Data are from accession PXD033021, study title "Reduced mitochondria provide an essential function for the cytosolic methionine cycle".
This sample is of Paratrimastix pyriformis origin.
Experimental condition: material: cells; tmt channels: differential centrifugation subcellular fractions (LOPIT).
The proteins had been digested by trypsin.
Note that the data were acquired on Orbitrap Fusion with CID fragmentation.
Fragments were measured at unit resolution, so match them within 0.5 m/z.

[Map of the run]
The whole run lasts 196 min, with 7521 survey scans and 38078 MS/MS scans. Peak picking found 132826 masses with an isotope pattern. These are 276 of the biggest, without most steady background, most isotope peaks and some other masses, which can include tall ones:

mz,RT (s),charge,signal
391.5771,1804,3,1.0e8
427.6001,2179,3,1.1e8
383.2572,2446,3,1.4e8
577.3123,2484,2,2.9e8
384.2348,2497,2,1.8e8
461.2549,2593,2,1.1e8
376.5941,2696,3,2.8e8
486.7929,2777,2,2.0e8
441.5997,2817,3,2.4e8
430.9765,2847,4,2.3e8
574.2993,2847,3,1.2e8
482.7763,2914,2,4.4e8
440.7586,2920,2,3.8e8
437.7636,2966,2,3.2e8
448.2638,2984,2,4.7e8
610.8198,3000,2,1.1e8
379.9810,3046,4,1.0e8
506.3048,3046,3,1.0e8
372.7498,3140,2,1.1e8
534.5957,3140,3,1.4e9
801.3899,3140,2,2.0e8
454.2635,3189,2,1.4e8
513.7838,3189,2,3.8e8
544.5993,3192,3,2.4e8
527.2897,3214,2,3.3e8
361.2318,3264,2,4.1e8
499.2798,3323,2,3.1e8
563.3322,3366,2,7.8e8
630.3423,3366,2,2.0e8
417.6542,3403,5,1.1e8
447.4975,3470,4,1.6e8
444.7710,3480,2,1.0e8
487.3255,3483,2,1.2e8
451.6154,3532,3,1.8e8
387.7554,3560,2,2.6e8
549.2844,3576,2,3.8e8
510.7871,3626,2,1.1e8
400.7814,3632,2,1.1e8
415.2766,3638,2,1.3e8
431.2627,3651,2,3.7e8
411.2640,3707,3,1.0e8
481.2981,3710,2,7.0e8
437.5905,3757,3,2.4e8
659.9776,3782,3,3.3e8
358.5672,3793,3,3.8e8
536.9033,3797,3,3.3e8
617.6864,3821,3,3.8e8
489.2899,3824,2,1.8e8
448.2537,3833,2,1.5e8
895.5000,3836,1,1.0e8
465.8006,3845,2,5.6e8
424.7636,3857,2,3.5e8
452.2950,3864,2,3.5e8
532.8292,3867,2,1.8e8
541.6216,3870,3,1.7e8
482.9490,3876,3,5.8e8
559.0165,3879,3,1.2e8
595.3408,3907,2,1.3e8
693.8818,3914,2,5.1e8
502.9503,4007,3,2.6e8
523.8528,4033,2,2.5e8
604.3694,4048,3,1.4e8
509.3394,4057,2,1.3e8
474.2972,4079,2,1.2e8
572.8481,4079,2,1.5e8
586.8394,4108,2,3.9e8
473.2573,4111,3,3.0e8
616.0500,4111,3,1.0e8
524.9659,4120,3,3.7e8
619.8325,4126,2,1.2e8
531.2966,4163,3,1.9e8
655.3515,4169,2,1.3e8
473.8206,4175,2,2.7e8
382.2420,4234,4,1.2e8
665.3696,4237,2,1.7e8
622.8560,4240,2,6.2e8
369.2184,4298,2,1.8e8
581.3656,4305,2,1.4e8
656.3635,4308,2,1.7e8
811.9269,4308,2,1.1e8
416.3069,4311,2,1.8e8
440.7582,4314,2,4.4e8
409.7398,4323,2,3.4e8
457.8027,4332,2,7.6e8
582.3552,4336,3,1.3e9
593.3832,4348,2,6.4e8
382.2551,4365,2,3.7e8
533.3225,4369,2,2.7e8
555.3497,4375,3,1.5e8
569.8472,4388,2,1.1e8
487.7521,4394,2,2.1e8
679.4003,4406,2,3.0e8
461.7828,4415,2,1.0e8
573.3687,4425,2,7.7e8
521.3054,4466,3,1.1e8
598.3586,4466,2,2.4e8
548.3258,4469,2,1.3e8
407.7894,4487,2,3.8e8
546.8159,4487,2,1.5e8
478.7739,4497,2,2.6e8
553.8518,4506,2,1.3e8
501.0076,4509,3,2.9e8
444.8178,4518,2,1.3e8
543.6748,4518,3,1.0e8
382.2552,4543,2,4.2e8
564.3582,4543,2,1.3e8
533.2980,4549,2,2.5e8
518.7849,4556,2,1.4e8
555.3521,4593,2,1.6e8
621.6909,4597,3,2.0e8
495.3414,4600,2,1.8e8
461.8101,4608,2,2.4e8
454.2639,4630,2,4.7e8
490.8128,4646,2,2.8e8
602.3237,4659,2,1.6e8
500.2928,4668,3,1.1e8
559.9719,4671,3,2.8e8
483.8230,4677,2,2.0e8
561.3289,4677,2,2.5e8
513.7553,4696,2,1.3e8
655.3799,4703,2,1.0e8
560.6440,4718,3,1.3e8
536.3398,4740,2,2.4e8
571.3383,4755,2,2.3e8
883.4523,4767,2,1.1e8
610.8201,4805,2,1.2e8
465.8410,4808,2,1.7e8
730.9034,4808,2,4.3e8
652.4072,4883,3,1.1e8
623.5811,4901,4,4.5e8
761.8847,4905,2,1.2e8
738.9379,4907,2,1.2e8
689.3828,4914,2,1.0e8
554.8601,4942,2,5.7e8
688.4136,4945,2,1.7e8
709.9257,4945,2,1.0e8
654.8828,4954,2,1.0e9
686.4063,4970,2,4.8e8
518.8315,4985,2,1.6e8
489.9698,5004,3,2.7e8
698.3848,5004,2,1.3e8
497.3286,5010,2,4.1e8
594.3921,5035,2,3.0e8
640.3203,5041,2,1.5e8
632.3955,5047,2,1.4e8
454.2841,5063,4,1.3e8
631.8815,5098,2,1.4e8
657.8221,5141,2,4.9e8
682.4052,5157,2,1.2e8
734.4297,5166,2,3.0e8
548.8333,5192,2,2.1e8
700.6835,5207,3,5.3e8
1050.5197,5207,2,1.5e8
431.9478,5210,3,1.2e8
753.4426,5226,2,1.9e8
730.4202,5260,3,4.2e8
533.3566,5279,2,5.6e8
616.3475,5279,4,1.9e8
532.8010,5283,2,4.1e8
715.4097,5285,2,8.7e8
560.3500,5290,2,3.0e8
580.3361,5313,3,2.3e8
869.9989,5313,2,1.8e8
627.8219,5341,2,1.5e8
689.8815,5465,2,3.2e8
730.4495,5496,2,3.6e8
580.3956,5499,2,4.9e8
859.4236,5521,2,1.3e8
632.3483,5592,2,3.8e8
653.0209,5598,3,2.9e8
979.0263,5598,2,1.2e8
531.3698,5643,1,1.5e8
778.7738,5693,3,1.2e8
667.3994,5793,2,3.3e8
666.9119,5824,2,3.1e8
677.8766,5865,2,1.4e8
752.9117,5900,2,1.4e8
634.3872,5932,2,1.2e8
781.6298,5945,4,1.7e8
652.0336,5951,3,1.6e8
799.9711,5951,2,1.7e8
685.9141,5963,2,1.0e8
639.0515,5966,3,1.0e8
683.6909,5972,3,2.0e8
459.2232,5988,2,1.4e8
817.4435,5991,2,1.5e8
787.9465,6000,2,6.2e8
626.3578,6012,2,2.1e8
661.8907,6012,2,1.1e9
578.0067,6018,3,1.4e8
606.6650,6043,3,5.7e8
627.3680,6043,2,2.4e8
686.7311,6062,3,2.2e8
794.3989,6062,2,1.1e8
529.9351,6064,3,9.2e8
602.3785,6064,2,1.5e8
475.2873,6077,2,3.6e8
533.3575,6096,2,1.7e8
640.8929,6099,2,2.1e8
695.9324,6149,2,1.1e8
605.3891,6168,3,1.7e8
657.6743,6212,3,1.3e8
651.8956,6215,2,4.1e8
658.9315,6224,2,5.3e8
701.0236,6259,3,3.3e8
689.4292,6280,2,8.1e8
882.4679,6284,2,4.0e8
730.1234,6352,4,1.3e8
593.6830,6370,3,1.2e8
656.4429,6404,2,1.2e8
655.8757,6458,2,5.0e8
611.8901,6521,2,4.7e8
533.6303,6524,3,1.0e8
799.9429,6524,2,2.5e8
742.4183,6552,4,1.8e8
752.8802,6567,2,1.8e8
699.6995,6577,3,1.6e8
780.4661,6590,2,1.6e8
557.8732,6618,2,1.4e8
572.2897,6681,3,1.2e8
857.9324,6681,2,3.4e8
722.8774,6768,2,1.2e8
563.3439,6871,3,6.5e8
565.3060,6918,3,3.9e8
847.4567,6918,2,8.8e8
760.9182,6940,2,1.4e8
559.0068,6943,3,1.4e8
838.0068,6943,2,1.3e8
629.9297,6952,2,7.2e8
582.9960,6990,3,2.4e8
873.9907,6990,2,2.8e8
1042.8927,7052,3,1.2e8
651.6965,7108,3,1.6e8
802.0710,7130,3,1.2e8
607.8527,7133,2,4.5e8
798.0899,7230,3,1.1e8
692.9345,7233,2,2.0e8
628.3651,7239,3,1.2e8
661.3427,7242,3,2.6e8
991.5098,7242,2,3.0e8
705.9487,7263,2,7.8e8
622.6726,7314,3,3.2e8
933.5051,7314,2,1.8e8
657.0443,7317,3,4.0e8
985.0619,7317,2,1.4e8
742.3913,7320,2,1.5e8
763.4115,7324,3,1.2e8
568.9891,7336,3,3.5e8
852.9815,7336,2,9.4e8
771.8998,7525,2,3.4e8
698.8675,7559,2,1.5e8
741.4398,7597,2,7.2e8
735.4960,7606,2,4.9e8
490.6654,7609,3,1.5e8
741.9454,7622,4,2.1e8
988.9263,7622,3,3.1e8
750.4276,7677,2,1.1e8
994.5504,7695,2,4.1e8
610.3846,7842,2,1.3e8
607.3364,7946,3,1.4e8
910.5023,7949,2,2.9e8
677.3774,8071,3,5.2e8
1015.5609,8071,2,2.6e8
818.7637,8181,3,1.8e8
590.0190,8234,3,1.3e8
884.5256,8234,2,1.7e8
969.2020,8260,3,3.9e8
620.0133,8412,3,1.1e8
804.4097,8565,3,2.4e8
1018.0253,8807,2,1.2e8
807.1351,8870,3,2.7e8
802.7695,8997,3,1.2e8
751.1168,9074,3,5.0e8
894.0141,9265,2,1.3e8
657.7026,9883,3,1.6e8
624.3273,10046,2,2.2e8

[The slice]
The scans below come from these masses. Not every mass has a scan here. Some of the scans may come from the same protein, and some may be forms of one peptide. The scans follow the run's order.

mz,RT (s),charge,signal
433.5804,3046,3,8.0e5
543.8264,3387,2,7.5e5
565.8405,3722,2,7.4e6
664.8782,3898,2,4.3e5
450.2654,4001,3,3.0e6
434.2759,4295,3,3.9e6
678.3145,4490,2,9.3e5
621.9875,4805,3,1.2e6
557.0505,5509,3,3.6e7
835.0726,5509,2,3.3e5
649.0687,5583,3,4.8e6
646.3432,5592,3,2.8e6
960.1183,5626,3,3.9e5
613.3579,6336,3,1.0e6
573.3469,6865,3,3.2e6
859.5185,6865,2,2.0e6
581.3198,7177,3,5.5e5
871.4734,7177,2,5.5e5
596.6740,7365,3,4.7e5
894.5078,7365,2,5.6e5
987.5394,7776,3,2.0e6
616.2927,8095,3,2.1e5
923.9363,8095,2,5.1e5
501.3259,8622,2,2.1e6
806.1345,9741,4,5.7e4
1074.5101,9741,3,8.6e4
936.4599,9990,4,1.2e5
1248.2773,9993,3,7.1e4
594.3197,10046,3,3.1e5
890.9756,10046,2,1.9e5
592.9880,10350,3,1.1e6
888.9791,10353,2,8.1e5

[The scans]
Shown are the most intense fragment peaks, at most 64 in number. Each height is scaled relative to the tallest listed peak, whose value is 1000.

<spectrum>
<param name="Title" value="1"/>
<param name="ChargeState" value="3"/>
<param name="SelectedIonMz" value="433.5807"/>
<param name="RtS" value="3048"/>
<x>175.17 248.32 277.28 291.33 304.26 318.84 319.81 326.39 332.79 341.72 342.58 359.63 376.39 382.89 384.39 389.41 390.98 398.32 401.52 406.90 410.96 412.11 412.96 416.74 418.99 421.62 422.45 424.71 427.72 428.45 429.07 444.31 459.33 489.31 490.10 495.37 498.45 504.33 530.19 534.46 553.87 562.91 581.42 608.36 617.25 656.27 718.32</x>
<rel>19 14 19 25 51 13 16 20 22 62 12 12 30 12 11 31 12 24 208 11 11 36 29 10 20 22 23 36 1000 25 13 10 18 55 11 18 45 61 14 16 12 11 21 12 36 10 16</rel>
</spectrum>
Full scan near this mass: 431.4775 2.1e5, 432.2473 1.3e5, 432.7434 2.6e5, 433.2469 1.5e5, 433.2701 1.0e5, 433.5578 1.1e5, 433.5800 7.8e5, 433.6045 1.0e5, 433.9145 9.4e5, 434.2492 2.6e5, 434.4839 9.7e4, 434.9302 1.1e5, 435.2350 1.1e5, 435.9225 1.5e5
Hits:
#1 (tmt)-LTHTLAEER - 0.75
From: Uncharacterized protein (PAPYR_5158, A0ABQ8UI33), if the peptide is right
Fragment matches:
mz,ion
291.33,b3^2
304.26,y2
332.79,b4-H2O^2
341.72,b4^2
389.41,b5-H2O^2
398.32,b5^2
427.72,prec-H2O^3
428.45,y7^2
489.31,b7-H2O^2
498.45,b7^2
504.33,y4
581.42,b3
617.25,y5

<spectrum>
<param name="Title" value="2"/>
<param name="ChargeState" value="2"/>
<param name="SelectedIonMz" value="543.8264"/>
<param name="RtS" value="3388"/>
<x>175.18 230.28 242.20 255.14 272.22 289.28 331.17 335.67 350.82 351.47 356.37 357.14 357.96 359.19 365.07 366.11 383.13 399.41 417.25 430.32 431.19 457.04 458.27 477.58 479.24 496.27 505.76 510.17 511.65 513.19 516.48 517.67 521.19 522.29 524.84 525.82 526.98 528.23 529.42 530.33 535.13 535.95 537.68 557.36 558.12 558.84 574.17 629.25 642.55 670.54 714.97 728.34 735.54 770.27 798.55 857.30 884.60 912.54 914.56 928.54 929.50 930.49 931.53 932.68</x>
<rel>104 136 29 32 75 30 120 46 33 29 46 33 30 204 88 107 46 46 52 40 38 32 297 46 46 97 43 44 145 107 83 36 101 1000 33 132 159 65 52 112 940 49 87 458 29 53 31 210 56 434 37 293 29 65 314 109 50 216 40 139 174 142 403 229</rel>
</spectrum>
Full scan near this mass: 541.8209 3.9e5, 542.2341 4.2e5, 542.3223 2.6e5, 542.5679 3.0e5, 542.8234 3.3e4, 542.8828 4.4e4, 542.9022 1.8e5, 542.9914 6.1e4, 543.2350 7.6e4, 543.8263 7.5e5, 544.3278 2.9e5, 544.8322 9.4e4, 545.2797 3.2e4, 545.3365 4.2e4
Hits:
#1 (tmt)-EVVLQNR - 0.99
From: DmX protein 2 (PAPYR_9463, A0ABQ8UBZ1)
Fragment matches:
mz,ion
175.18,y1
272.22,y2-NH3
289.28,y2
331.17,a1
359.19,b1
417.25,y3
430.32,a2
458.27,b2
513.19,y4-NH3
530.33,y4
535.13,prec-H2O^2
557.36,b3
629.25,y5
670.54,b4
728.34,y6
798.55,b5
884.60,a6
912.54,b6

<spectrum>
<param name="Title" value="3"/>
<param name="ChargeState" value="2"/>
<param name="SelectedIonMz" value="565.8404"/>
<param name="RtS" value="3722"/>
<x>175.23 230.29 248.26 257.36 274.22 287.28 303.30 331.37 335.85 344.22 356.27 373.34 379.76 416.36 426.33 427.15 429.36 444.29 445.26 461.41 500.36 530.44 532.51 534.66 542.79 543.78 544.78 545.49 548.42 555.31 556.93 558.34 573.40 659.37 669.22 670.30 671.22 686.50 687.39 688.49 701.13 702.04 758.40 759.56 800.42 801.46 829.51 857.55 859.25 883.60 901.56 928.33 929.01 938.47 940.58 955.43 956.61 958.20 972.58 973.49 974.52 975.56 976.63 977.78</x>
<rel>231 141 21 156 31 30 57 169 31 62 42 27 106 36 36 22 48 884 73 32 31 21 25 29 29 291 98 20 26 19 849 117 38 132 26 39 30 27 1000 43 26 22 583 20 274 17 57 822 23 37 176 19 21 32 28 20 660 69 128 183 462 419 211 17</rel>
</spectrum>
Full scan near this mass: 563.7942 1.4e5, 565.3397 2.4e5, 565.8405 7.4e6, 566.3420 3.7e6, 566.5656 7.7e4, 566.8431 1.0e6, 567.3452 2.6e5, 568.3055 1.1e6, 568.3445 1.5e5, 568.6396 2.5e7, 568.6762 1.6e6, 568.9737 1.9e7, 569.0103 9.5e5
Hits:
#1 (tmt)-TINEAVVR - 0.99
From: Phosphomannomutase (PAPYR_8123, A0ABQ8UBI2)
Fragment matches:
mz,ion
175.23,y1
274.22,y2
287.28,y5^2
303.30,a1
331.37,b1
356.27,y3-NH3
373.34,y3
416.36,a2
444.29,y4 or b2
530.44,a3
555.31,y5-H2O
556.93,prec-H2O^2
558.34,b3
573.40,y5
659.37,a4
687.39,y6
688.49,y6 M+1
758.40,b5
759.56,b5 M+1
800.42,y7
801.46,y7 M+1
829.51,a6
857.55,b6
938.47,b7-H2O
956.61,b7

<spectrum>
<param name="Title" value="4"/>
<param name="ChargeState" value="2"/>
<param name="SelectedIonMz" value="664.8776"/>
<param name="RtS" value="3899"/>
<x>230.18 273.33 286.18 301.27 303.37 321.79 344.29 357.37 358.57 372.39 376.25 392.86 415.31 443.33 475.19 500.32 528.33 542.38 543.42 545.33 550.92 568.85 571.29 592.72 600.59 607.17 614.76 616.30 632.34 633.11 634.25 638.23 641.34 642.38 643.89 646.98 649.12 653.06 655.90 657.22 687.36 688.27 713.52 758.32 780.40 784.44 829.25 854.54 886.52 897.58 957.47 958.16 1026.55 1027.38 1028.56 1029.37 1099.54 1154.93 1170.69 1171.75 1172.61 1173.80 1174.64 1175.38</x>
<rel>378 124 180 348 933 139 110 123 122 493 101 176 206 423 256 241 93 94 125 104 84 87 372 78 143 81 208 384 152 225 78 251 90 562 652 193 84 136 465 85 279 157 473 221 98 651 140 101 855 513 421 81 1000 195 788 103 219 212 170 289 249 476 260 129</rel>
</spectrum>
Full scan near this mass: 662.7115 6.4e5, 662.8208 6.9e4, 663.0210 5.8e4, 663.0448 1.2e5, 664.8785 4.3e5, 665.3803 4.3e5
Hits:
#1 (tmt)-AAAGAAAALEQR - 0.99
From: DmX protein 2 (PAPYR_9463, A0ABQ8UBZ1)
Fragment matches:
mz,ion
286.18,y2-NH3
301.27,b1
303.37,y2
344.29,a2
372.39,b2
415.31,a3
443.33,b3
500.32,b4
528.33,y4-NH3
543.42,a5
545.33,y4
571.29,b5
616.30,y5
642.38,b6
655.90,prec-H2O^2
687.36,y6
688.27,y6 M+1
713.52,b7
758.32,y7
784.44,b8
886.52,y9
897.58,b9
957.47,y10
1026.55,b10
1027.38,b10 M+1
1028.56,y11
1029.37,y11 M+1

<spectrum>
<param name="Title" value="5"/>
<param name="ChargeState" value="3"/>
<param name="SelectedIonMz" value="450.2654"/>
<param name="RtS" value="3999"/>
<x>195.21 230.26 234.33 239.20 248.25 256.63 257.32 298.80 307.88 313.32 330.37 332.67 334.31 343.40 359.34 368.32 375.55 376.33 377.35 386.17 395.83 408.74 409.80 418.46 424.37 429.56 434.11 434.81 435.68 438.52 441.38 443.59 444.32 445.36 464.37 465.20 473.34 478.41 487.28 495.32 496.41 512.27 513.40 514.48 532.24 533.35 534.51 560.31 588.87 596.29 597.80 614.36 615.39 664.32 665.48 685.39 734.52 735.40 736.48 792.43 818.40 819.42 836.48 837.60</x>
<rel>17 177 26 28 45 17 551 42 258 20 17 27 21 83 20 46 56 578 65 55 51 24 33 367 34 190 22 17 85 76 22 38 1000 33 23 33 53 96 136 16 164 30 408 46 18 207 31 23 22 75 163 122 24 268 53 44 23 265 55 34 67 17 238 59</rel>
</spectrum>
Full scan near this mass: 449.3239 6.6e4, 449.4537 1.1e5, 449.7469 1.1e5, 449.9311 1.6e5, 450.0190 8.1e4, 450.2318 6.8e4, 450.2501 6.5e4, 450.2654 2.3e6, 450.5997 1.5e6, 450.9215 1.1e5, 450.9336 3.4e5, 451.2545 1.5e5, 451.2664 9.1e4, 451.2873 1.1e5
Hits:
#1 (tmt)-GVFMATHK(tmt) - 0.99
From: 40S ribosomal protein S27a (PAPYR_4558, A0ABQ8UM12)
Fragment matches:
mz,ion
257.32,y2^2
307.88,y3^2
332.67,b4^2
343.40,y4^2
376.33,y1
377.35,y1 M+1
408.74,y5^2
418.46,b6^2
444.32,prec-H2O^3
478.41,b7-H2O^2
487.28,b7^2
496.41,y2-NH3
513.40,y2
514.48,y2 M+1
533.35,b3
534.51,b3 M+1
614.36,y3
615.39,y3 M+1
664.32,b4
665.48,b4 M+1
685.39,y4
735.40,b5
736.48,b5 M+1
836.48,b6
837.60,b6 M+1

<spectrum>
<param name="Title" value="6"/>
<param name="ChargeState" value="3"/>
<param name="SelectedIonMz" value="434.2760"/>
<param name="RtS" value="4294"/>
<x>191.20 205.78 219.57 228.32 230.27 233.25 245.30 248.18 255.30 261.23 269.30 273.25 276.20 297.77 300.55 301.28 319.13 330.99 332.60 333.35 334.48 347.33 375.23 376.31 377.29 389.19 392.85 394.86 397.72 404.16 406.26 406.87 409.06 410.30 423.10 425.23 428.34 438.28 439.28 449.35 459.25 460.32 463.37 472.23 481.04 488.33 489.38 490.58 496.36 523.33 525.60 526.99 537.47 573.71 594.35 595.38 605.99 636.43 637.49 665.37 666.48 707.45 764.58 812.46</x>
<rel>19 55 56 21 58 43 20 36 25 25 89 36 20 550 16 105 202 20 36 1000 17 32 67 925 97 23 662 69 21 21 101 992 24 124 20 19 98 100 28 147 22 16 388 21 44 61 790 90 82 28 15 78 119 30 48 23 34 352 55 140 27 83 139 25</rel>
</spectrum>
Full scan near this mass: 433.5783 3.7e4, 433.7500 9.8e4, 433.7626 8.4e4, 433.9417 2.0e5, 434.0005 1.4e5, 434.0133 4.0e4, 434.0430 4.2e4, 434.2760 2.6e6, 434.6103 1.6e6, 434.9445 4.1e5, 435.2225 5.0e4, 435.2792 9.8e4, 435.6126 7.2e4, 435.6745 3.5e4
Hits:
#1 (tmt)-AHVGAFLK(tmt) - 0.99
From: Phosphomannomutase (PAPYR_8123, A0ABQ8UBI2)
Fragment matches:
mz,ion
269.30,b3^2
273.25,a1
297.77,b4^2
301.28,b1
333.35,b5^2
376.31,y1
377.29,y1 M+1
406.87,b6^2
410.30,a2
428.34,prec-H2O^3
438.28,b2
439.28,b2 M+1
463.37,b7^2
489.38,y2
537.47,b3
594.35,b4
595.38,b4 M+1
636.43,y3
637.49,y3 M+1
665.37,b5
666.48,b5 M+1
707.45,y4
764.58,y5
812.46,b6

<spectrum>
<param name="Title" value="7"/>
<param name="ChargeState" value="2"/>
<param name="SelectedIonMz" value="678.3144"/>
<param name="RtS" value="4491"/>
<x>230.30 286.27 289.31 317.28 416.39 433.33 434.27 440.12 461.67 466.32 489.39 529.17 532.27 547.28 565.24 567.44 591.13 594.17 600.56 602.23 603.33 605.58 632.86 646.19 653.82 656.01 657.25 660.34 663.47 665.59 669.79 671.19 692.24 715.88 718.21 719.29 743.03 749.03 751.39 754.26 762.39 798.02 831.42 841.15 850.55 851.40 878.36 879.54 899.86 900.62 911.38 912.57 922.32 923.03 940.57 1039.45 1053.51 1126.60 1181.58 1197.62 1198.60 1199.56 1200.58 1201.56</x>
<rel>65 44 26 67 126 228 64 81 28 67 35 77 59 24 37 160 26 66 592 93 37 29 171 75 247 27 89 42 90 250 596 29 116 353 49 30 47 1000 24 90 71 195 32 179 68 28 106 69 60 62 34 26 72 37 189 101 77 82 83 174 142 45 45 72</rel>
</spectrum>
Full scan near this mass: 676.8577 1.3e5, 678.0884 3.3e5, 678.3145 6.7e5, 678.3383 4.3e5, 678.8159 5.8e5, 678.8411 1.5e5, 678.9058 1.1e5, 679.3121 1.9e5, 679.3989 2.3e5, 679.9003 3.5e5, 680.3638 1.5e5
Hits:
#1 (tmt)-SVWC(cam)C(cam)MQR - 0.99
From: ATP-grasp domain-containing protein (PAPYR_3956, A0ABQ8UL09)
Fragment matches:
mz,ion
286.27,y2-NH3
289.31,a1
317.28,b1
416.39,b2
594.17,y4
602.23,b3
603.33,b3 M+1
754.26,y5
762.39,b4
940.57,y6
1039.45,y7
1053.51,b6
1181.58,b7

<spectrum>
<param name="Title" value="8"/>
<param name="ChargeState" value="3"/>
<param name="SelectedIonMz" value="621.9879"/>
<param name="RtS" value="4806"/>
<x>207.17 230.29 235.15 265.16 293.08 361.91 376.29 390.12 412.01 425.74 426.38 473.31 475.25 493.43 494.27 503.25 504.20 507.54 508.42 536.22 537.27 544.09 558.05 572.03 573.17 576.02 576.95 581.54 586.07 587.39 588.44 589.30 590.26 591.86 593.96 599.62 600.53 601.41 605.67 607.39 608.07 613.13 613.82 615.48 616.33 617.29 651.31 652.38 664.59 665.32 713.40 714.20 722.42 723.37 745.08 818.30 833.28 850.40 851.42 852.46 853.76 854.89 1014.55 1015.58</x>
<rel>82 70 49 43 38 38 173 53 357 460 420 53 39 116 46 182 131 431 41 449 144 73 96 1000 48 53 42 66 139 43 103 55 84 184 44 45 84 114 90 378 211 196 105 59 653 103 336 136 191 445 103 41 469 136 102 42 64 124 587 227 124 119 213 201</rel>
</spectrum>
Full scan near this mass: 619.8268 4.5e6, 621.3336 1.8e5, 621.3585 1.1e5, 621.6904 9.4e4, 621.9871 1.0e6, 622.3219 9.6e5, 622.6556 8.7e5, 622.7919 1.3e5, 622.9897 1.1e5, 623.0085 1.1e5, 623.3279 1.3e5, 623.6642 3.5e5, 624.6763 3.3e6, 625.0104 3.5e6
Hits:
#1 (tmt)-C(cam)LLPHYEADC(cam)K(tmt) - 0.99
From: Dedicator of cytokinesis protein 7 (PAPYR_8543, A0ABQ8UAH6)
Fragment matches:
mz,ion
361.91,y4^2
376.29,y1
390.12,b1
425.74,b5^2
426.38,y5^2
475.25,a2
503.25,b2
507.54,b6^2 or y6^2
536.22,y2
537.27,y2 M+1
572.03,b7^2
588.44,a3
607.39,b8^2
616.33,b3
617.29,b3 M+1
651.31,y3
652.38,y3 M+1
665.32,b9^2
713.40,b4
714.20,b4 M+1
722.42,y4
723.37,y4 M+1
745.08,b10^2
850.40,b5
851.42,y5
852.46,y5 M+1
1014.55,y6

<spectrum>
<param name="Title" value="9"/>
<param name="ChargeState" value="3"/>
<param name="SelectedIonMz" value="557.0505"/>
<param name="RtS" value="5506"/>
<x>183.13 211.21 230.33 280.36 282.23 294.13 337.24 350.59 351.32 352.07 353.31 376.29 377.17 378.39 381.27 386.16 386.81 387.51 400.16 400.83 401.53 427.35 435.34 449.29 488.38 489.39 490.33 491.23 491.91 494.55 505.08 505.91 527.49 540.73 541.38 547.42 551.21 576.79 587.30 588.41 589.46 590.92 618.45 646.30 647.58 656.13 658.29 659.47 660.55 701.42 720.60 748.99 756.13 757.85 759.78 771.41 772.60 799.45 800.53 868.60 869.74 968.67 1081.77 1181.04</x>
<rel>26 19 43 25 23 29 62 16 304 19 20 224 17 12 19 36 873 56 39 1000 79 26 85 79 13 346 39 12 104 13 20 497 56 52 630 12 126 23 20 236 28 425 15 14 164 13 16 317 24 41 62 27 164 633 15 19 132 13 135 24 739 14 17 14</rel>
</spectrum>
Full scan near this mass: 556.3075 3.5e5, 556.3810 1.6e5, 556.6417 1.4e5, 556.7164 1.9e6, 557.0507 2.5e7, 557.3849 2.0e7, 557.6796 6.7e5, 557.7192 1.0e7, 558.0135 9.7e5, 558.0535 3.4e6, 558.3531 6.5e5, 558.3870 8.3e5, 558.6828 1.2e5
Hits:
#1 (tmt)-K(tmt)NVPLAVLK(tmt) - 0.99
From: 40S ribosomal protein S27a (PAPYR_4558, A0ABQ8UM12)
Fragment matches:
mz,ion
351.32,b2^2
376.29,y1
377.17,y1 M+1
386.81,y5^2
400.83,b3^2
435.34,y6^2
449.29,b4^2
489.39,y2
490.33,y2 M+1
505.91,b5^2
541.38,b6^2
551.21,prec-H2O^3
588.41,y3
589.46,y3 M+1
590.92,b7^2
647.58,b8^2
659.47,y4
660.55,y4 M+1
701.42,b2
772.60,y5 or a3
800.53,b3
869.74,y6
968.67,y7
1081.77,b6

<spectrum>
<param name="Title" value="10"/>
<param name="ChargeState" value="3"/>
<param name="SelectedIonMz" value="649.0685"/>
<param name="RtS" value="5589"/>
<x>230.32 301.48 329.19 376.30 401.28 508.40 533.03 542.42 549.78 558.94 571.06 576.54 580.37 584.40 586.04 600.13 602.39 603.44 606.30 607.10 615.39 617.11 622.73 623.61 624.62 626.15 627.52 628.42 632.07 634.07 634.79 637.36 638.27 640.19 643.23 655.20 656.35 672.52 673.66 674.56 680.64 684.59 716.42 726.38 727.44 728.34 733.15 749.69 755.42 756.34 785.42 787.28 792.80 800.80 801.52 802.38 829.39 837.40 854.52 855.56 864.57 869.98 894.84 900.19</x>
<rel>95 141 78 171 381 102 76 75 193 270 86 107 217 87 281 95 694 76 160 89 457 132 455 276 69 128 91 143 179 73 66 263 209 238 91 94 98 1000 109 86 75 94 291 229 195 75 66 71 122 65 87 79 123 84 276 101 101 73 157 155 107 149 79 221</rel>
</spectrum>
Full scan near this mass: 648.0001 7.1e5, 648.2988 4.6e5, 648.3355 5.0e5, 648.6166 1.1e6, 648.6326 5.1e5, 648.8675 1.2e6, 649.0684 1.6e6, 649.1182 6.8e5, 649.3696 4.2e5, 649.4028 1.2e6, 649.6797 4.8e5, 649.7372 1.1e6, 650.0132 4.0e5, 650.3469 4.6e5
Hits:
#1 (tmt)-K(tmt)VDLTTLNPEK(tmt) - 0.99
From: Dedicator of cytokinesis protein 7 (PAPYR_8543, A0ABQ8UAH6)
Fragment matches:
mz,ion
376.30,y1
401.28,b3^2
508.40,b5^2
558.94,b6^2
584.40,y3-H2O
602.39,y3
603.44,y3 M+1
615.39,b7^2
643.23,prec-H2O^3
672.52,b8^2
716.42,y4
785.42,b10^2
801.52,b3
802.38,b3 M+1
829.39,y5

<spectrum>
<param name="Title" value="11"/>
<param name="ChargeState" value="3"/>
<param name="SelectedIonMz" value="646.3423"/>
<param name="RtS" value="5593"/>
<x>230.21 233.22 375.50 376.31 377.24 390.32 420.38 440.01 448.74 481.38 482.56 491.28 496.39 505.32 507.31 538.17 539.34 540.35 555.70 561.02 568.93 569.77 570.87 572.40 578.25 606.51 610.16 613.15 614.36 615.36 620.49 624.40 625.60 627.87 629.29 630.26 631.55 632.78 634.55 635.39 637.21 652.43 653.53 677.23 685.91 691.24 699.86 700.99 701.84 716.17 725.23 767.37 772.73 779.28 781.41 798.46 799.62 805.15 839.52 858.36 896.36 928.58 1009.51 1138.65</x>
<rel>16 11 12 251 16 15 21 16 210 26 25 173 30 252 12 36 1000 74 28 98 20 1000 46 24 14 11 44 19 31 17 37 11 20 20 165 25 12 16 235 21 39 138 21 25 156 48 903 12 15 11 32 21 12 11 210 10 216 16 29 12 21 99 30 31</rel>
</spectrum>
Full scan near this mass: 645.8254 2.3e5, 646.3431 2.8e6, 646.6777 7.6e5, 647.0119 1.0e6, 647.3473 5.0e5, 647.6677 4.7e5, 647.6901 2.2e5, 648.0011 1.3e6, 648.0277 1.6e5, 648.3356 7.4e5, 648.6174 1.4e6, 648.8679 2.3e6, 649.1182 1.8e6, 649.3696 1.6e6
Hits:
#1 (tmt)-NHEDNGLEFIYK(tmt) - 0.99
From: Dedicator of cytokinesis protein 7 (PAPYR_8543, A0ABQ8UAH6)
Fragment matches:
mz,ion
376.31,y1
377.24,y1 M+1
420.38,b5^2
448.74,b6^2
481.38,b2
496.39,b7-H2O^2
505.32,b7^2
539.34,y2
540.35,y2 M+1
561.02,b8-H2O^2
569.77,b8^2
610.16,b3
634.55,b9-H2O^2 or y3-H2O
652.43,y3
653.53,y3 M+1
699.86,b10^2
725.23,b4
781.41,b11^2 or y4-H2O
799.62,y4
839.52,b5
896.36,b6
928.58,y5
1009.51,b7
1138.65,b8

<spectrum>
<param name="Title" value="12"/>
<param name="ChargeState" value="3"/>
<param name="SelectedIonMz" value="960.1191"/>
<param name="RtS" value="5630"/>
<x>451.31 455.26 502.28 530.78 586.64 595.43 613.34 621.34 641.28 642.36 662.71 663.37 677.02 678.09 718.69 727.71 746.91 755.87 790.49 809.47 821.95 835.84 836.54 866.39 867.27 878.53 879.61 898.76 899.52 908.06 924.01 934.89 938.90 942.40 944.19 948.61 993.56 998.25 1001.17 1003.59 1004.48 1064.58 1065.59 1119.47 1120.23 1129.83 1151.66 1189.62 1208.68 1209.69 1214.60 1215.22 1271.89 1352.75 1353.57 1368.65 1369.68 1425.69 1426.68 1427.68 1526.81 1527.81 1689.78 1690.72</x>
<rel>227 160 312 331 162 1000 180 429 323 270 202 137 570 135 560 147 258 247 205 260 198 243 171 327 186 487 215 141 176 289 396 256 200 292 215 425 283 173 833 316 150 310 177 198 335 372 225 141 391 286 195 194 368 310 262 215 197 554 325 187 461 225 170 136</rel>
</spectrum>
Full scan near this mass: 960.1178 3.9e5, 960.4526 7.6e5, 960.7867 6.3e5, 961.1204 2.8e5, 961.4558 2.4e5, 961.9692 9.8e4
Hits:
#1 (tmt)-PQWPAGHGEYTGC(cam)GSADQEGLIYR - 0.99
From: ATP-grasp domain-containing protein (PAPYR_3956, A0ABQ8UL09)
Fragment matches:
mz,ion
451.31,y3
455.26,b2
502.28,b7^2
530.78,b8^2
595.43,b9^2
613.34,a3
621.34,y5
641.28,b3
677.02,b10^2
727.71,b11^2
746.91,b12-H2O^2 or y21^3
755.87,b12^2
809.47,b5
835.84,b13^2
866.39,b6
867.27,b6 M+1
878.53,y7
879.61,y7 M+1
908.06,b15^2
938.90,y17^2
993.56,y8
1001.17,b17^2
1003.59,b7
1004.48,b7 M+1
1064.58,y9
1065.59,y9 M+1
1119.47,y21^2
1129.83,b19^2
1151.66,y10
1189.62,b9
1208.68,y11
1209.69,y11 M+1
1214.60,b21^2
1352.75,b10 or b23^2
1368.65,y12
1369.68,y12 M+1
1425.69,y13
1426.68,y13 M+1
1526.81,y14
1527.81,y14 M+1
1689.78,y15
1690.72,y15 M+1

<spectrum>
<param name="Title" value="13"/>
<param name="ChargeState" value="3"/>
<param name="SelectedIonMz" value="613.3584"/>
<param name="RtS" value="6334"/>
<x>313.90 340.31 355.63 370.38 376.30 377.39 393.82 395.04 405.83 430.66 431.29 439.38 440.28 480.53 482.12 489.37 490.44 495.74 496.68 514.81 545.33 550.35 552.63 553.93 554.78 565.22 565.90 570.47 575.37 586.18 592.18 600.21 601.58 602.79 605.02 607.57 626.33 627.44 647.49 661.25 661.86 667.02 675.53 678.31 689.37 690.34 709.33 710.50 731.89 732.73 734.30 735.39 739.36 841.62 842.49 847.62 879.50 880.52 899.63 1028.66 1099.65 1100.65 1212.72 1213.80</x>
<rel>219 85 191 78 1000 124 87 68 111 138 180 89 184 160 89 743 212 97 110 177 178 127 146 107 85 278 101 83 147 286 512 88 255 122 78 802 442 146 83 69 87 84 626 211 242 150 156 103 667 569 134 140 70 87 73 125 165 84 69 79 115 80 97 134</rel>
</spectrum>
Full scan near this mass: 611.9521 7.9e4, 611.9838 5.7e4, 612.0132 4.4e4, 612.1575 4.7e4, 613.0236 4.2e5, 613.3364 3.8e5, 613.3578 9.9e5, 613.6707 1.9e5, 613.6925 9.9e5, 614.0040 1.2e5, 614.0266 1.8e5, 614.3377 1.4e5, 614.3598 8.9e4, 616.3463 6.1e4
Hits:
#1 (tmt)-GLC(cam)EPIEALHIK(tmt) - 0.99
From: DmX protein 2 (PAPYR_9463, A0ABQ8UBZ1)
Fragment matches:
mz,ion
313.90,y3^2 or y6^3
370.38,y4^2
376.30,y1
377.39,y1 M+1
405.83,y5^2
480.53,y10^3
489.37,y2
490.44,y2 M+1
514.81,b7^2
550.35,b8^2
575.37,y8^2
607.57,prec-H2O^3
626.33,y3
627.44,y3 M+1
661.25,a4
675.53,b10^2
689.37,b4
731.89,b11^2
739.36,y4
899.63,b6
1028.66,b7
1099.65,b8
1100.65,b8 M+1
1212.72,b9

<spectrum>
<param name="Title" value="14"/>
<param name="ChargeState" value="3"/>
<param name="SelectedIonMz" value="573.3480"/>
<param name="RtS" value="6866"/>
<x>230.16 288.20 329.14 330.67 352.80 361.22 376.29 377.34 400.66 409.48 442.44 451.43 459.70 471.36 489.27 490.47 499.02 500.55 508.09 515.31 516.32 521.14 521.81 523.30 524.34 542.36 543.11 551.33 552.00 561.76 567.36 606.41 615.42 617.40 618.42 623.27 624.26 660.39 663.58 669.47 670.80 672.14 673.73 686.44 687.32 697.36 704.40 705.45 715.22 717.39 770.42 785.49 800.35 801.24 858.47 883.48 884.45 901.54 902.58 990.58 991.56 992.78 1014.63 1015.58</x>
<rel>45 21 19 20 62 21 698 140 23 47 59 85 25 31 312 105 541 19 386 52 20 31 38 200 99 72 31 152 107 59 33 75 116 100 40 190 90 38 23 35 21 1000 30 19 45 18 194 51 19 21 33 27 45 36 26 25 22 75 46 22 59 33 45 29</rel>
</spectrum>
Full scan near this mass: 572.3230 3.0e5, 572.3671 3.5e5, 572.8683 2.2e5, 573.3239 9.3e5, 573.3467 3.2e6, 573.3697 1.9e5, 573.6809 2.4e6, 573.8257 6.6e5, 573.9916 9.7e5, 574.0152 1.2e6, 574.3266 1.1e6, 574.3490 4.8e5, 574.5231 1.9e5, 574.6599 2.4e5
Hits:
#1 (tmt)-LTAPGMTISQLK(tmt) - 0.99
From: Phosphomannomutase (PAPYR_8123, A0ABQ8UBI2)
Fragment matches:
mz,ion
376.29,y1
377.34,y1 M+1
451.43,b7^2
459.70,y6^2
471.36,y2-H2O
489.27,y2
490.47,y2 M+1
499.02,b8-H2O^2
508.09,b8^2
515.31,b3
516.32,b3 M+1
551.33,b9^2
615.42,b10^2
617.40,y3
618.42,y3 M+1
669.47,b5
672.14,b11^2
704.40,y4
705.45,y4 M+1
800.35,b6
883.48,b7-H2O
1014.63,b8
1015.58,b8 M+1

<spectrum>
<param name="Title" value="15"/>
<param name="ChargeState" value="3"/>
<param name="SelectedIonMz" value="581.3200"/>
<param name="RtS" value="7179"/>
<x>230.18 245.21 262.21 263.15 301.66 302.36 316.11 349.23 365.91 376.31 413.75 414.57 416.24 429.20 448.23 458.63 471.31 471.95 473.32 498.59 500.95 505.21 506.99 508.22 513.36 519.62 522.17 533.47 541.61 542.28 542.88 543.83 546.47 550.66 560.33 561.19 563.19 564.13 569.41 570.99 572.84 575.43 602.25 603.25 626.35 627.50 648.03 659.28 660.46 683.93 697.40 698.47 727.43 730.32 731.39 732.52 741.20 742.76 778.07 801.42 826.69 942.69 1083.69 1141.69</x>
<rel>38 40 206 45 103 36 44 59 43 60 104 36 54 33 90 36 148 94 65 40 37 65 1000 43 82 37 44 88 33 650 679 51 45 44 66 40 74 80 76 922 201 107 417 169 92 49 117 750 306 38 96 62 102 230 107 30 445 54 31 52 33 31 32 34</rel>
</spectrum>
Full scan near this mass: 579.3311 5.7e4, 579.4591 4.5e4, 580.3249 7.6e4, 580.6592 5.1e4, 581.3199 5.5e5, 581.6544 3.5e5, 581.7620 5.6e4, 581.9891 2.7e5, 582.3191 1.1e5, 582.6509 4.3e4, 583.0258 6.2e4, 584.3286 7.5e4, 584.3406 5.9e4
Hits:
#1 (tmt)-IAVLAEDAAGPGWSR - 0.99
From: Dedicator of cytokinesis protein 7 (PAPYR_8543, A0ABQ8UAH6)
Fragment matches:
mz,ion
262.21,y2
301.66,y5^2
413.75,b6^2
448.23,y3
458.63,y9^2
471.31,b7^2
505.21,y4
506.99,b8^2
513.36,b3
533.47,b9-H2O^2
542.28,b9^2
570.99,b10^2
575.43,prec-H2O^3
602.25,y5
603.25,y5 M+1
626.35,b4
627.50,b4 M+1
648.03,b12^2
659.28,y6
660.46,y6 M+1
697.40,b5
730.32,y7
731.39,y7 M+1
741.20,b13^2
801.42,y8
1083.69,b9

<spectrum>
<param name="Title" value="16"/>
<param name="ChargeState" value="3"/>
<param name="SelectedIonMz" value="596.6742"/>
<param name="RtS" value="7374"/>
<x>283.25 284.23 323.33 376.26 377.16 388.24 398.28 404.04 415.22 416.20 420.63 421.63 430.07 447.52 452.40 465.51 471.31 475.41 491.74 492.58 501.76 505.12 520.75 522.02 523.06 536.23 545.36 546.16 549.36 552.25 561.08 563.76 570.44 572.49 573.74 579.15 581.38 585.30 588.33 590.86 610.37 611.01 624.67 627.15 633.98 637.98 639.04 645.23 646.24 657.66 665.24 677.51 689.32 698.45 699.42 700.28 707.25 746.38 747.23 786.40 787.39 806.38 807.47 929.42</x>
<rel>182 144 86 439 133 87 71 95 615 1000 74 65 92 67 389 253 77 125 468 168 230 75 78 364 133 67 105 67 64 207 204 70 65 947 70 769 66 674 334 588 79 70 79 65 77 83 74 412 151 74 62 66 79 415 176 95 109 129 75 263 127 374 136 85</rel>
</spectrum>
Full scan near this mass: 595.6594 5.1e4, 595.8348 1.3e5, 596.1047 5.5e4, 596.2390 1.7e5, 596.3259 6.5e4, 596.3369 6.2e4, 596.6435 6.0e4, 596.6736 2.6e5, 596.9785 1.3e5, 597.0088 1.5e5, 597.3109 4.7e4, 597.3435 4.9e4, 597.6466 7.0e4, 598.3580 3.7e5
Hits:
#1 (tmt)-VDLSTLALTPTAGGSR - 0.99
From: DmX protein 2 (PAPYR_9463, A0ABQ8UBZ1)
Fragment matches:
mz,ion
323.33,y7^2
376.26,y4
377.16,y4 M+1
416.20,a2
465.51,b7^2 or y10^2
522.02,b8^2
572.49,b9^2
590.86,prec-H2O^3
645.23,y7
646.24,y7 M+1
707.25,b12^2
746.38,y8
747.23,y8 M+1
929.42,b7

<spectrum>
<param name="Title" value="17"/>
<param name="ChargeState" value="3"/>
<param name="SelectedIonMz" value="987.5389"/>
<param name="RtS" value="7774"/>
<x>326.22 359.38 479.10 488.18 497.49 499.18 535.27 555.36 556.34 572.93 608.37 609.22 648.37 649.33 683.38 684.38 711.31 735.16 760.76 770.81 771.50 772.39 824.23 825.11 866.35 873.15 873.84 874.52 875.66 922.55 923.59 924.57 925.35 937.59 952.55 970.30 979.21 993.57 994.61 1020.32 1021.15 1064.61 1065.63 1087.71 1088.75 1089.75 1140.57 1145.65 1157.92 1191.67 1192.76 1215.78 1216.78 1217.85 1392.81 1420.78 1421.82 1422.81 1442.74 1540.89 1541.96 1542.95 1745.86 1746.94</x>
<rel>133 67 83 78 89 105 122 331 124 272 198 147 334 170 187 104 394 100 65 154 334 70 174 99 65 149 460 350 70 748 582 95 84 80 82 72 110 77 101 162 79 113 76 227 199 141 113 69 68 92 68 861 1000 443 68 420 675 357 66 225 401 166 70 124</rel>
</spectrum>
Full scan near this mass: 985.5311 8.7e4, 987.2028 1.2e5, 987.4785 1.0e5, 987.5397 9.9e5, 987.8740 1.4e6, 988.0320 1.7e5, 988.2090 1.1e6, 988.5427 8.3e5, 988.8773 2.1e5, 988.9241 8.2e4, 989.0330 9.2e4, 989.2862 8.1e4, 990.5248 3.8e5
Hits:
#1 (tmt)-YAALPQTLGAPEVPDGSAAPAAQPVALR - 0.99
From: Dedicator of cytokinesis protein 7 (PAPYR_8543, A0ABQ8UAH6)
Fragment matches:
mz,ion
359.38,y3
497.49,y10^2
535.27,b3
555.36,y5
556.34,y5 M+1
572.93,b9^2
608.37,b10^2
648.37,b4
649.33,b4 M+1
683.38,y6
684.38,y6 M+1
711.31,y15^2
760.76,y16^2
873.84,y18^2
922.55,y9
937.59,y20^2
993.57,y10
1020.32,b19^2
1064.61,y11
1065.63,y11 M+1
1087.71,b8
1191.67,y13-NH3
1192.76,y13-NH3 M+1
1215.78,b10
1420.78,y15
1540.89,b13
1745.86,y18

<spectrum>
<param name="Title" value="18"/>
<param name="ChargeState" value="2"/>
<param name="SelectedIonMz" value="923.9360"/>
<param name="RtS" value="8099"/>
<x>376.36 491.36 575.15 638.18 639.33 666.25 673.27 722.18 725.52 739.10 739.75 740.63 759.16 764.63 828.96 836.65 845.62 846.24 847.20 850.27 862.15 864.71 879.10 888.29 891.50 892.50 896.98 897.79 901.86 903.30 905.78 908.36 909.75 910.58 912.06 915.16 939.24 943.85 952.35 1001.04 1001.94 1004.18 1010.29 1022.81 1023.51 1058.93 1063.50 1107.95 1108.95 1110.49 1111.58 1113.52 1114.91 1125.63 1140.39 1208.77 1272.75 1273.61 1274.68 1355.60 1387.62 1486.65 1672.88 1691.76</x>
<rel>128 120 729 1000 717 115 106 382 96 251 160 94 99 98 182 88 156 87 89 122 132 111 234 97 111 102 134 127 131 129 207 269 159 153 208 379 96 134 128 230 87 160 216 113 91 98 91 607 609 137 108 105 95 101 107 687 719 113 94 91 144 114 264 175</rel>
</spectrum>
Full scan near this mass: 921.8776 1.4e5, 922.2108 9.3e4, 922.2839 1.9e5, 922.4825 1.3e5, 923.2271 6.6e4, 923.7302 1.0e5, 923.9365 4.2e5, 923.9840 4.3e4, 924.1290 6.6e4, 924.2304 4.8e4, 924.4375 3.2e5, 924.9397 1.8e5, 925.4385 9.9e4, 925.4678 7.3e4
Hits:
#1 (tmt)-MVDFWGQDFTTDR - 0.99
From: DmX protein 2 (PAPYR_9463, A0ABQ8UBZ1)
Fragment matches:
mz,ion
575.15,b3
722.18,b4
908.36,b5
915.16,prec-H2O^2
939.24,y8
1125.63,y9
1208.77,b8
1272.75,y10
1273.61,y10 M+1
1355.60,b9
1387.62,y11
1486.65,y12
1672.88,b12

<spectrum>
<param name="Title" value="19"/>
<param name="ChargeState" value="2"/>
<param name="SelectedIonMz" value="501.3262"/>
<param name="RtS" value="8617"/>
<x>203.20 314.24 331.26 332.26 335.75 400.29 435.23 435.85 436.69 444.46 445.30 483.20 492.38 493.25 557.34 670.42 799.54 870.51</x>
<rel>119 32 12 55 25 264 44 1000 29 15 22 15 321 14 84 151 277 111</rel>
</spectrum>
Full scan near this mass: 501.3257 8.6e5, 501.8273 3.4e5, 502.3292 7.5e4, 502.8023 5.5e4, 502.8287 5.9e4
Hits:
#1 (tmt)-TLLLEAL - 0.60
#2 (tmt)-TIIIEAL - 0.35
Leucine and isoleucine cannot be told apart here.
From: DmX protein 2 (PAPYR_9463, A0ABQ8UBZ1)
Fragment matches, assuming the first:
mz,ion
203.20,y2
314.24,y3-H2O
331.26,b1
332.26,y3
445.30,y4
492.38,prec-H2O^2
557.34,b3
670.42,b4
799.54,b5
870.51,b6

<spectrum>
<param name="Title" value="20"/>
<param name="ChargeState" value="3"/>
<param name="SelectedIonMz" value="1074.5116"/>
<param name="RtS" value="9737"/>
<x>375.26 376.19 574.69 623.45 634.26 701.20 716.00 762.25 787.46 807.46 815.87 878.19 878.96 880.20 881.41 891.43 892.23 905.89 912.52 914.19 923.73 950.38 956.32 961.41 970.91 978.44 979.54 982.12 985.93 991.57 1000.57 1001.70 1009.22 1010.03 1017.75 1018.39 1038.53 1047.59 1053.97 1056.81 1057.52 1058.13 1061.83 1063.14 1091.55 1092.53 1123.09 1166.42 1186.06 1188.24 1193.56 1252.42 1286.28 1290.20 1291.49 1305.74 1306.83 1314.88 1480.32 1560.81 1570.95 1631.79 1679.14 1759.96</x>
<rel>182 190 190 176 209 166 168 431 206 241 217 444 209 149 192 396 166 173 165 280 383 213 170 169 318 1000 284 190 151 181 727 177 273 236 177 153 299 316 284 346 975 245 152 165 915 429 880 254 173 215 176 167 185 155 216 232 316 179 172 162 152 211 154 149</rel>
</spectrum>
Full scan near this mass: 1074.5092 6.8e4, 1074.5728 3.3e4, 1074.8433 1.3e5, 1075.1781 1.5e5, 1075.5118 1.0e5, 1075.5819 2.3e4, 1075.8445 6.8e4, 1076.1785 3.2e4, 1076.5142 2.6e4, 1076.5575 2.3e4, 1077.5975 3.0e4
Hits:
#1 (tmt)-YTELAAC(cam)FQDMAQSATIISEQC(cam)VEAR - 0.90
From: Dedicator of cytokinesis protein 7 (PAPYR_8543, A0ABQ8UAH6)
Fragment matches:
mz,ion
375.26,y3
623.45,b3
634.26,y5
762.25,y6
787.46,y14-H2O^2
807.46,b5
815.87,b12^2
891.43,y7
892.23,y7 M+1
923.73,b14^2
961.41,y8-NH3
978.44,y8
979.54,y8 M+1
1000.57,b16-H2O^2
1038.53,b7
1091.55,y9
1166.42,b19^2
1305.74,y11

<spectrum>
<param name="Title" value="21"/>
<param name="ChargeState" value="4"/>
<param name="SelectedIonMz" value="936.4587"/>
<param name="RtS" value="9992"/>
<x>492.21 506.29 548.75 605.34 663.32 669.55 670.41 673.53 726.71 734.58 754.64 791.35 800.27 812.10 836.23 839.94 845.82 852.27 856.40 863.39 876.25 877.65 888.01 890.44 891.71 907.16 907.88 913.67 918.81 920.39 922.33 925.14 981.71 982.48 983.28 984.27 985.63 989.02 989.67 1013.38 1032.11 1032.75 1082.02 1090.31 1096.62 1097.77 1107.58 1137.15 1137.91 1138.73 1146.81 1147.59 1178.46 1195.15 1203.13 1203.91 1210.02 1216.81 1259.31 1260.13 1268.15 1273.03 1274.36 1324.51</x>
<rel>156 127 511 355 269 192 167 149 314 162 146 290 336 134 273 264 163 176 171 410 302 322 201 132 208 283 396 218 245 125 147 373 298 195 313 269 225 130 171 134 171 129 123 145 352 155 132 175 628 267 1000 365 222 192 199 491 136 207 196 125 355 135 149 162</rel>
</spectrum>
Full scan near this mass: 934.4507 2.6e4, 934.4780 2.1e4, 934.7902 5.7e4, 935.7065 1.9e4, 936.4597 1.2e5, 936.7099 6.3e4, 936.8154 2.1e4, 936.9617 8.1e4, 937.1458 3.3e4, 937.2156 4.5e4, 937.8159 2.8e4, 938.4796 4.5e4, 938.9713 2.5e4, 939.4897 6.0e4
Hits:
#1 (tmt)-AADDAYFILELNDTPIGLLPTHEAEDYGYMR - 0.90
From: ATP-grasp domain-containing protein (PAPYR_3956, A0ABQ8UL09)
Fragment matches:
mz,ion
726.71,y19^3
791.35,y13^2
836.23,b6
876.25,y15^2
981.71,y17^2
983.28,b7
1032.11,y18^2
1096.62,b8
1097.77,b8 M+1
1137.91,b19^2
1146.81,y20^2
1203.13,y21^2
1324.51,y23^2

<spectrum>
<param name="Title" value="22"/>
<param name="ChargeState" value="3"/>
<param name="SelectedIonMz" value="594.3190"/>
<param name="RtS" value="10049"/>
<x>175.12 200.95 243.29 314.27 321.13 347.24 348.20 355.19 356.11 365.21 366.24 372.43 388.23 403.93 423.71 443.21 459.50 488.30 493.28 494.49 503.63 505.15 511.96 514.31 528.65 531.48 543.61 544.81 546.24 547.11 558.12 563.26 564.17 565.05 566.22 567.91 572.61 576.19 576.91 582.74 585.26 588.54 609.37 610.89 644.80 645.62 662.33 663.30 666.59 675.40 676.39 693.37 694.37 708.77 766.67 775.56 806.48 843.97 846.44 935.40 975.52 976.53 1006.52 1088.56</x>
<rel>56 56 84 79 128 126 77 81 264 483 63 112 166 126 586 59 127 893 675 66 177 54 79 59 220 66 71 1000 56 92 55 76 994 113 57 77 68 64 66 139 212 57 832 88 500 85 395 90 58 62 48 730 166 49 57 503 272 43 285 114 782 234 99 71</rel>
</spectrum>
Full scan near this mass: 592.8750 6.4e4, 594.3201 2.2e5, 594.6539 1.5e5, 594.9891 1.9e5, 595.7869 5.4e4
Hits:
#1 (tmt)-VDAFLAELEAQW(kyn)R - 0.90
From: Phosphomannomutase (PAPYR_8123, A0ABQ8UBI2)
Fragment matches:
mz,ion
175.12,y1
347.24,y2-H2O or y5^2
365.21,y2
366.24,y2 M+1
388.23,b5^2
403.93,y6^2
423.71,b6^2
488.30,b7^2
493.28,y3
503.63,y8^2
544.81,b8^2
546.24,y4-H2O
564.17,y4
565.05,y4 M+1
588.54,prec-H2O^3
609.37,b9^2
644.80,b10^2
662.33,b4
663.30,b4 M+1
675.40,y5-H2O
693.37,y5
694.37,y5 M+1
775.56,b5
806.48,y6
846.44,b6
935.40,y7
975.52,b7
976.53,b7 M+1
1006.52,y8
1088.56,b8

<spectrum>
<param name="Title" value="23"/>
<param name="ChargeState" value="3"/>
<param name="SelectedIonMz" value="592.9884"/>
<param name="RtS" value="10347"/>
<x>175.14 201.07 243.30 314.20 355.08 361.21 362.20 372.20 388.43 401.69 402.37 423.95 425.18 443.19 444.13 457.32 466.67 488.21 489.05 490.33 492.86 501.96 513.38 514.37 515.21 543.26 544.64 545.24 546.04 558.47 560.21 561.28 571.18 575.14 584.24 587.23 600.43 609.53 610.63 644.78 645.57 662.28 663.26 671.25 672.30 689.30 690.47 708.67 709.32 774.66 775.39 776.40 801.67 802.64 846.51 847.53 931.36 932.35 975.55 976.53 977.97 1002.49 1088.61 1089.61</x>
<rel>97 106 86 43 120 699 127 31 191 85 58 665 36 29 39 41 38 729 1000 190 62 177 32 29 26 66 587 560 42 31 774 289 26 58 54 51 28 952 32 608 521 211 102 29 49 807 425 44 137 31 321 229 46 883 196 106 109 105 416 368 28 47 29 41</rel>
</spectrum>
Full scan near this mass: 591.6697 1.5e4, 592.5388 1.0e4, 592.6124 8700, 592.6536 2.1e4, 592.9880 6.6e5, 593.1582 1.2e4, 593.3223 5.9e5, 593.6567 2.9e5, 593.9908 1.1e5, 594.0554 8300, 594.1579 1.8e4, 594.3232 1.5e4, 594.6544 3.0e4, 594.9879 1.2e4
Compared with scan 22, the neutral mass is about 3.99 Da lighter. Recurring here: that scan's b6^2, b7, b7^2, b8, b8^2, b9^2, b10^2 and y1. Moved by the same mass, divided by the ion's charge: scan 22's y2 to 361.21, y3 to 489.05, y4 to 560.21, y5 to 689.30, y6^2 to 401.69.
Hits:
#1 (tmt)-VDAFLAELEAQWR - 0.99
From: Phosphomannomutase (PAPYR_8123, A0ABQ8UBI2)
Fragment matches:
mz,ion
175.14,y1
361.21,y2
362.20,y2 M+1
388.43,b5^2
401.69,y6^2
423.95,b6^2
444.13,b2
488.21,b7^2
489.05,y3
501.96,y8^2
543.26,y4-NH3
544.64,b8^2
558.47,y9^2
560.21,y4
561.28,y4 M+1
587.23,prec-H2O^3
600.43,b9-H2O^2
609.53,b9^2
644.78,b10^2
662.28,b4
663.26,b4 M+1
671.25,y5-H2O
672.30,y5-NH3
689.30,y5
690.47,y5 M+1
709.32,b11^2
775.39,b5
846.51,b6
847.53,b6 M+1
931.36,y7
975.55,b7
1002.49,y8
1088.61,b8

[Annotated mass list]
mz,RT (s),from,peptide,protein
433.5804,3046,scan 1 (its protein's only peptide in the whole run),(tmt)-LTHTLAEER (uncertain),"Uncharacterized protein (A0ABQ8UI33), if the peptide is right (rests on one peptide)"
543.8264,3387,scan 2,(tmt)-EVVLQNR,DmX protein 2 (A0ABQ8UBZ1)
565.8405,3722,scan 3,(tmt)-TINEAVVR,Phosphomannomutase (A0ABQ8UBI2)
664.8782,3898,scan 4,(tmt)-AAAGAAAALEQR,DmX protein 2 (A0ABQ8UBZ1)
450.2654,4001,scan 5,(tmt)-GVFMATHK(tmt),40S ribosomal protein S27a (A0ABQ8UM12)
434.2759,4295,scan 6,(tmt)-AHVGAFLK(tmt),Phosphomannomutase (A0ABQ8UBI2)
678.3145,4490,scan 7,(tmt)-SVWC(cam)C(cam)MQR,ATP-grasp domain-containing protein (A0ABQ8UL09)
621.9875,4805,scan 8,(tmt)-C(cam)LLPHYEADC(cam)K(tmt),Dedicator of cytokinesis protein 7 (A0ABQ8UAH6)
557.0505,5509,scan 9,(tmt)-K(tmt)NVPLAVLK(tmt),40S ribosomal protein S27a (A0ABQ8UM12)
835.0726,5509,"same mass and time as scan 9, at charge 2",(tmt)-K(tmt)NVPLAVLK(tmt),40S ribosomal protein S27a (A0ABQ8UM12)
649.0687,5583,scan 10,(tmt)-K(tmt)VDLTTLNPEK(tmt),Dedicator of cytokinesis protein 7 (A0ABQ8UAH6)
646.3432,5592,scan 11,(tmt)-NHEDNGLEFIYK(tmt),Dedicator of cytokinesis protein 7 (A0ABQ8UAH6)
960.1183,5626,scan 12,(tmt)-PQWPAGHGEYTGC(cam)GSADQEGLIYR,ATP-grasp domain-containing protein (A0ABQ8UL09)
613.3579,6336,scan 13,(tmt)-GLC(cam)EPIEALHIK(tmt),DmX protein 2 (A0ABQ8UBZ1)
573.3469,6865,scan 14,(tmt)-LTAPGMTISQLK(tmt),Phosphomannomutase (A0ABQ8UBI2)
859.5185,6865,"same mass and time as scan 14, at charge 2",(tmt)-LTAPGMTISQLK(tmt),Phosphomannomutase (A0ABQ8UBI2)
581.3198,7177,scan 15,(tmt)-IAVLAEDAAGPGWSR,Dedicator of cytokinesis protein 7 (A0ABQ8UAH6)
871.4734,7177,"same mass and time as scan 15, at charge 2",(tmt)-IAVLAEDAAGPGWSR,Dedicator of cytokinesis protein 7 (A0ABQ8UAH6)
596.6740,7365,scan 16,(tmt)-VDLSTLALTPTAGGSR,DmX protein 2 (A0ABQ8UBZ1)
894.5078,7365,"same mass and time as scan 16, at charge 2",(tmt)-VDLSTLALTPTAGGSR,DmX protein 2 (A0ABQ8UBZ1)
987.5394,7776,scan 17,(tmt)-YAALPQTLGAPEVPDGSAAPAAQPVALR,Dedicator of cytokinesis protein 7 (A0ABQ8UAH6)
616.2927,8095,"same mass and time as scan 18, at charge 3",(tmt)-MVDFWGQDFTTDR,DmX protein 2 (A0ABQ8UBZ1)
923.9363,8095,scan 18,(tmt)-MVDFWGQDFTTDR,DmX protein 2 (A0ABQ8UBZ1)
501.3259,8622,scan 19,(tmt)-TLLLEAL (I or L uncertain),DmX protein 2 (A0ABQ8UBZ1)
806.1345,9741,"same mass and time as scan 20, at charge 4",(tmt)-YTELAAC(cam)FQDMAQSATIISEQC(cam)VEAR,Dedicator of cytokinesis protein 7 (A0ABQ8UAH6)
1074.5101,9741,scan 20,(tmt)-YTELAAC(cam)FQDMAQSATIISEQC(cam)VEAR,Dedicator of cytokinesis protein 7 (A0ABQ8UAH6)
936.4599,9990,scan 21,(tmt)-AADDAYFILELNDTPIGLLPTHEAEDYGYMR,ATP-grasp domain-containing protein (A0ABQ8UL09)
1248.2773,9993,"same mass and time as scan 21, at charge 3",(tmt)-AADDAYFILELNDTPIGLLPTHEAEDYGYMR,ATP-grasp domain-containing protein (A0ABQ8UL09)
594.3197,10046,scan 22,(tmt)-VDAFLAELEAQW(kyn)R,Phosphomannomutase (A0ABQ8UBI2)
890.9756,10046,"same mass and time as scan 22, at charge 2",(tmt)-VDAFLAELEAQW(kyn)R,Phosphomannomutase (A0ABQ8UBI2)
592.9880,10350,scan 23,(tmt)-VDAFLAELEAQWR,Phosphomannomutase (A0ABQ8UBI2)
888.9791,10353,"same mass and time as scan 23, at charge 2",(tmt)-VDAFLAELEAQWR,Phosphomannomutase (A0ABQ8UBI2)

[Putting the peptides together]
- Scans 2, 4, 13, 16, 18 and 19: 6 peptides of DmX protein 2 (PAPYR_9463, A0ABQ8UBZ1). These scans cover residues 401-412, 613-628, 1357-1363, 1705-1717, 2797-2803 and 3284-3295 of its 3948 residues.
- Scans 3, 6, 14, 22 and 23: 4 peptides of Phosphomannomutase (PAPYR_8123, A0ABQ8UBI2). These scans cover residues 83-98, 543-554 and 577-589 of its 811 residues.
- Scans 5 and 9: 2 peptides of 40S ribosomal protein S27a (PAPYR_4558, A0ABQ8UM12). These scans cover residues 40-48 and 73-80 of its 102 residues.
- Scans 7, 12 and 21: 3 peptides of ATP-grasp domain-containing protein (PAPYR_3956, A0ABQ8UL09). These scans cover residues 103-110, 309-339 and 355-378 of its 386 residues.
- Scans 8, 10, 11, 15, 17 and 20: 6 peptides of Dedicator of cytokinesis protein 7 (PAPYR_8543, A0ABQ8UAH6). These scans cover residues 648-675, 708-722, 986-1022, 1036-1047 and 1081-1091 of its 1419 residues.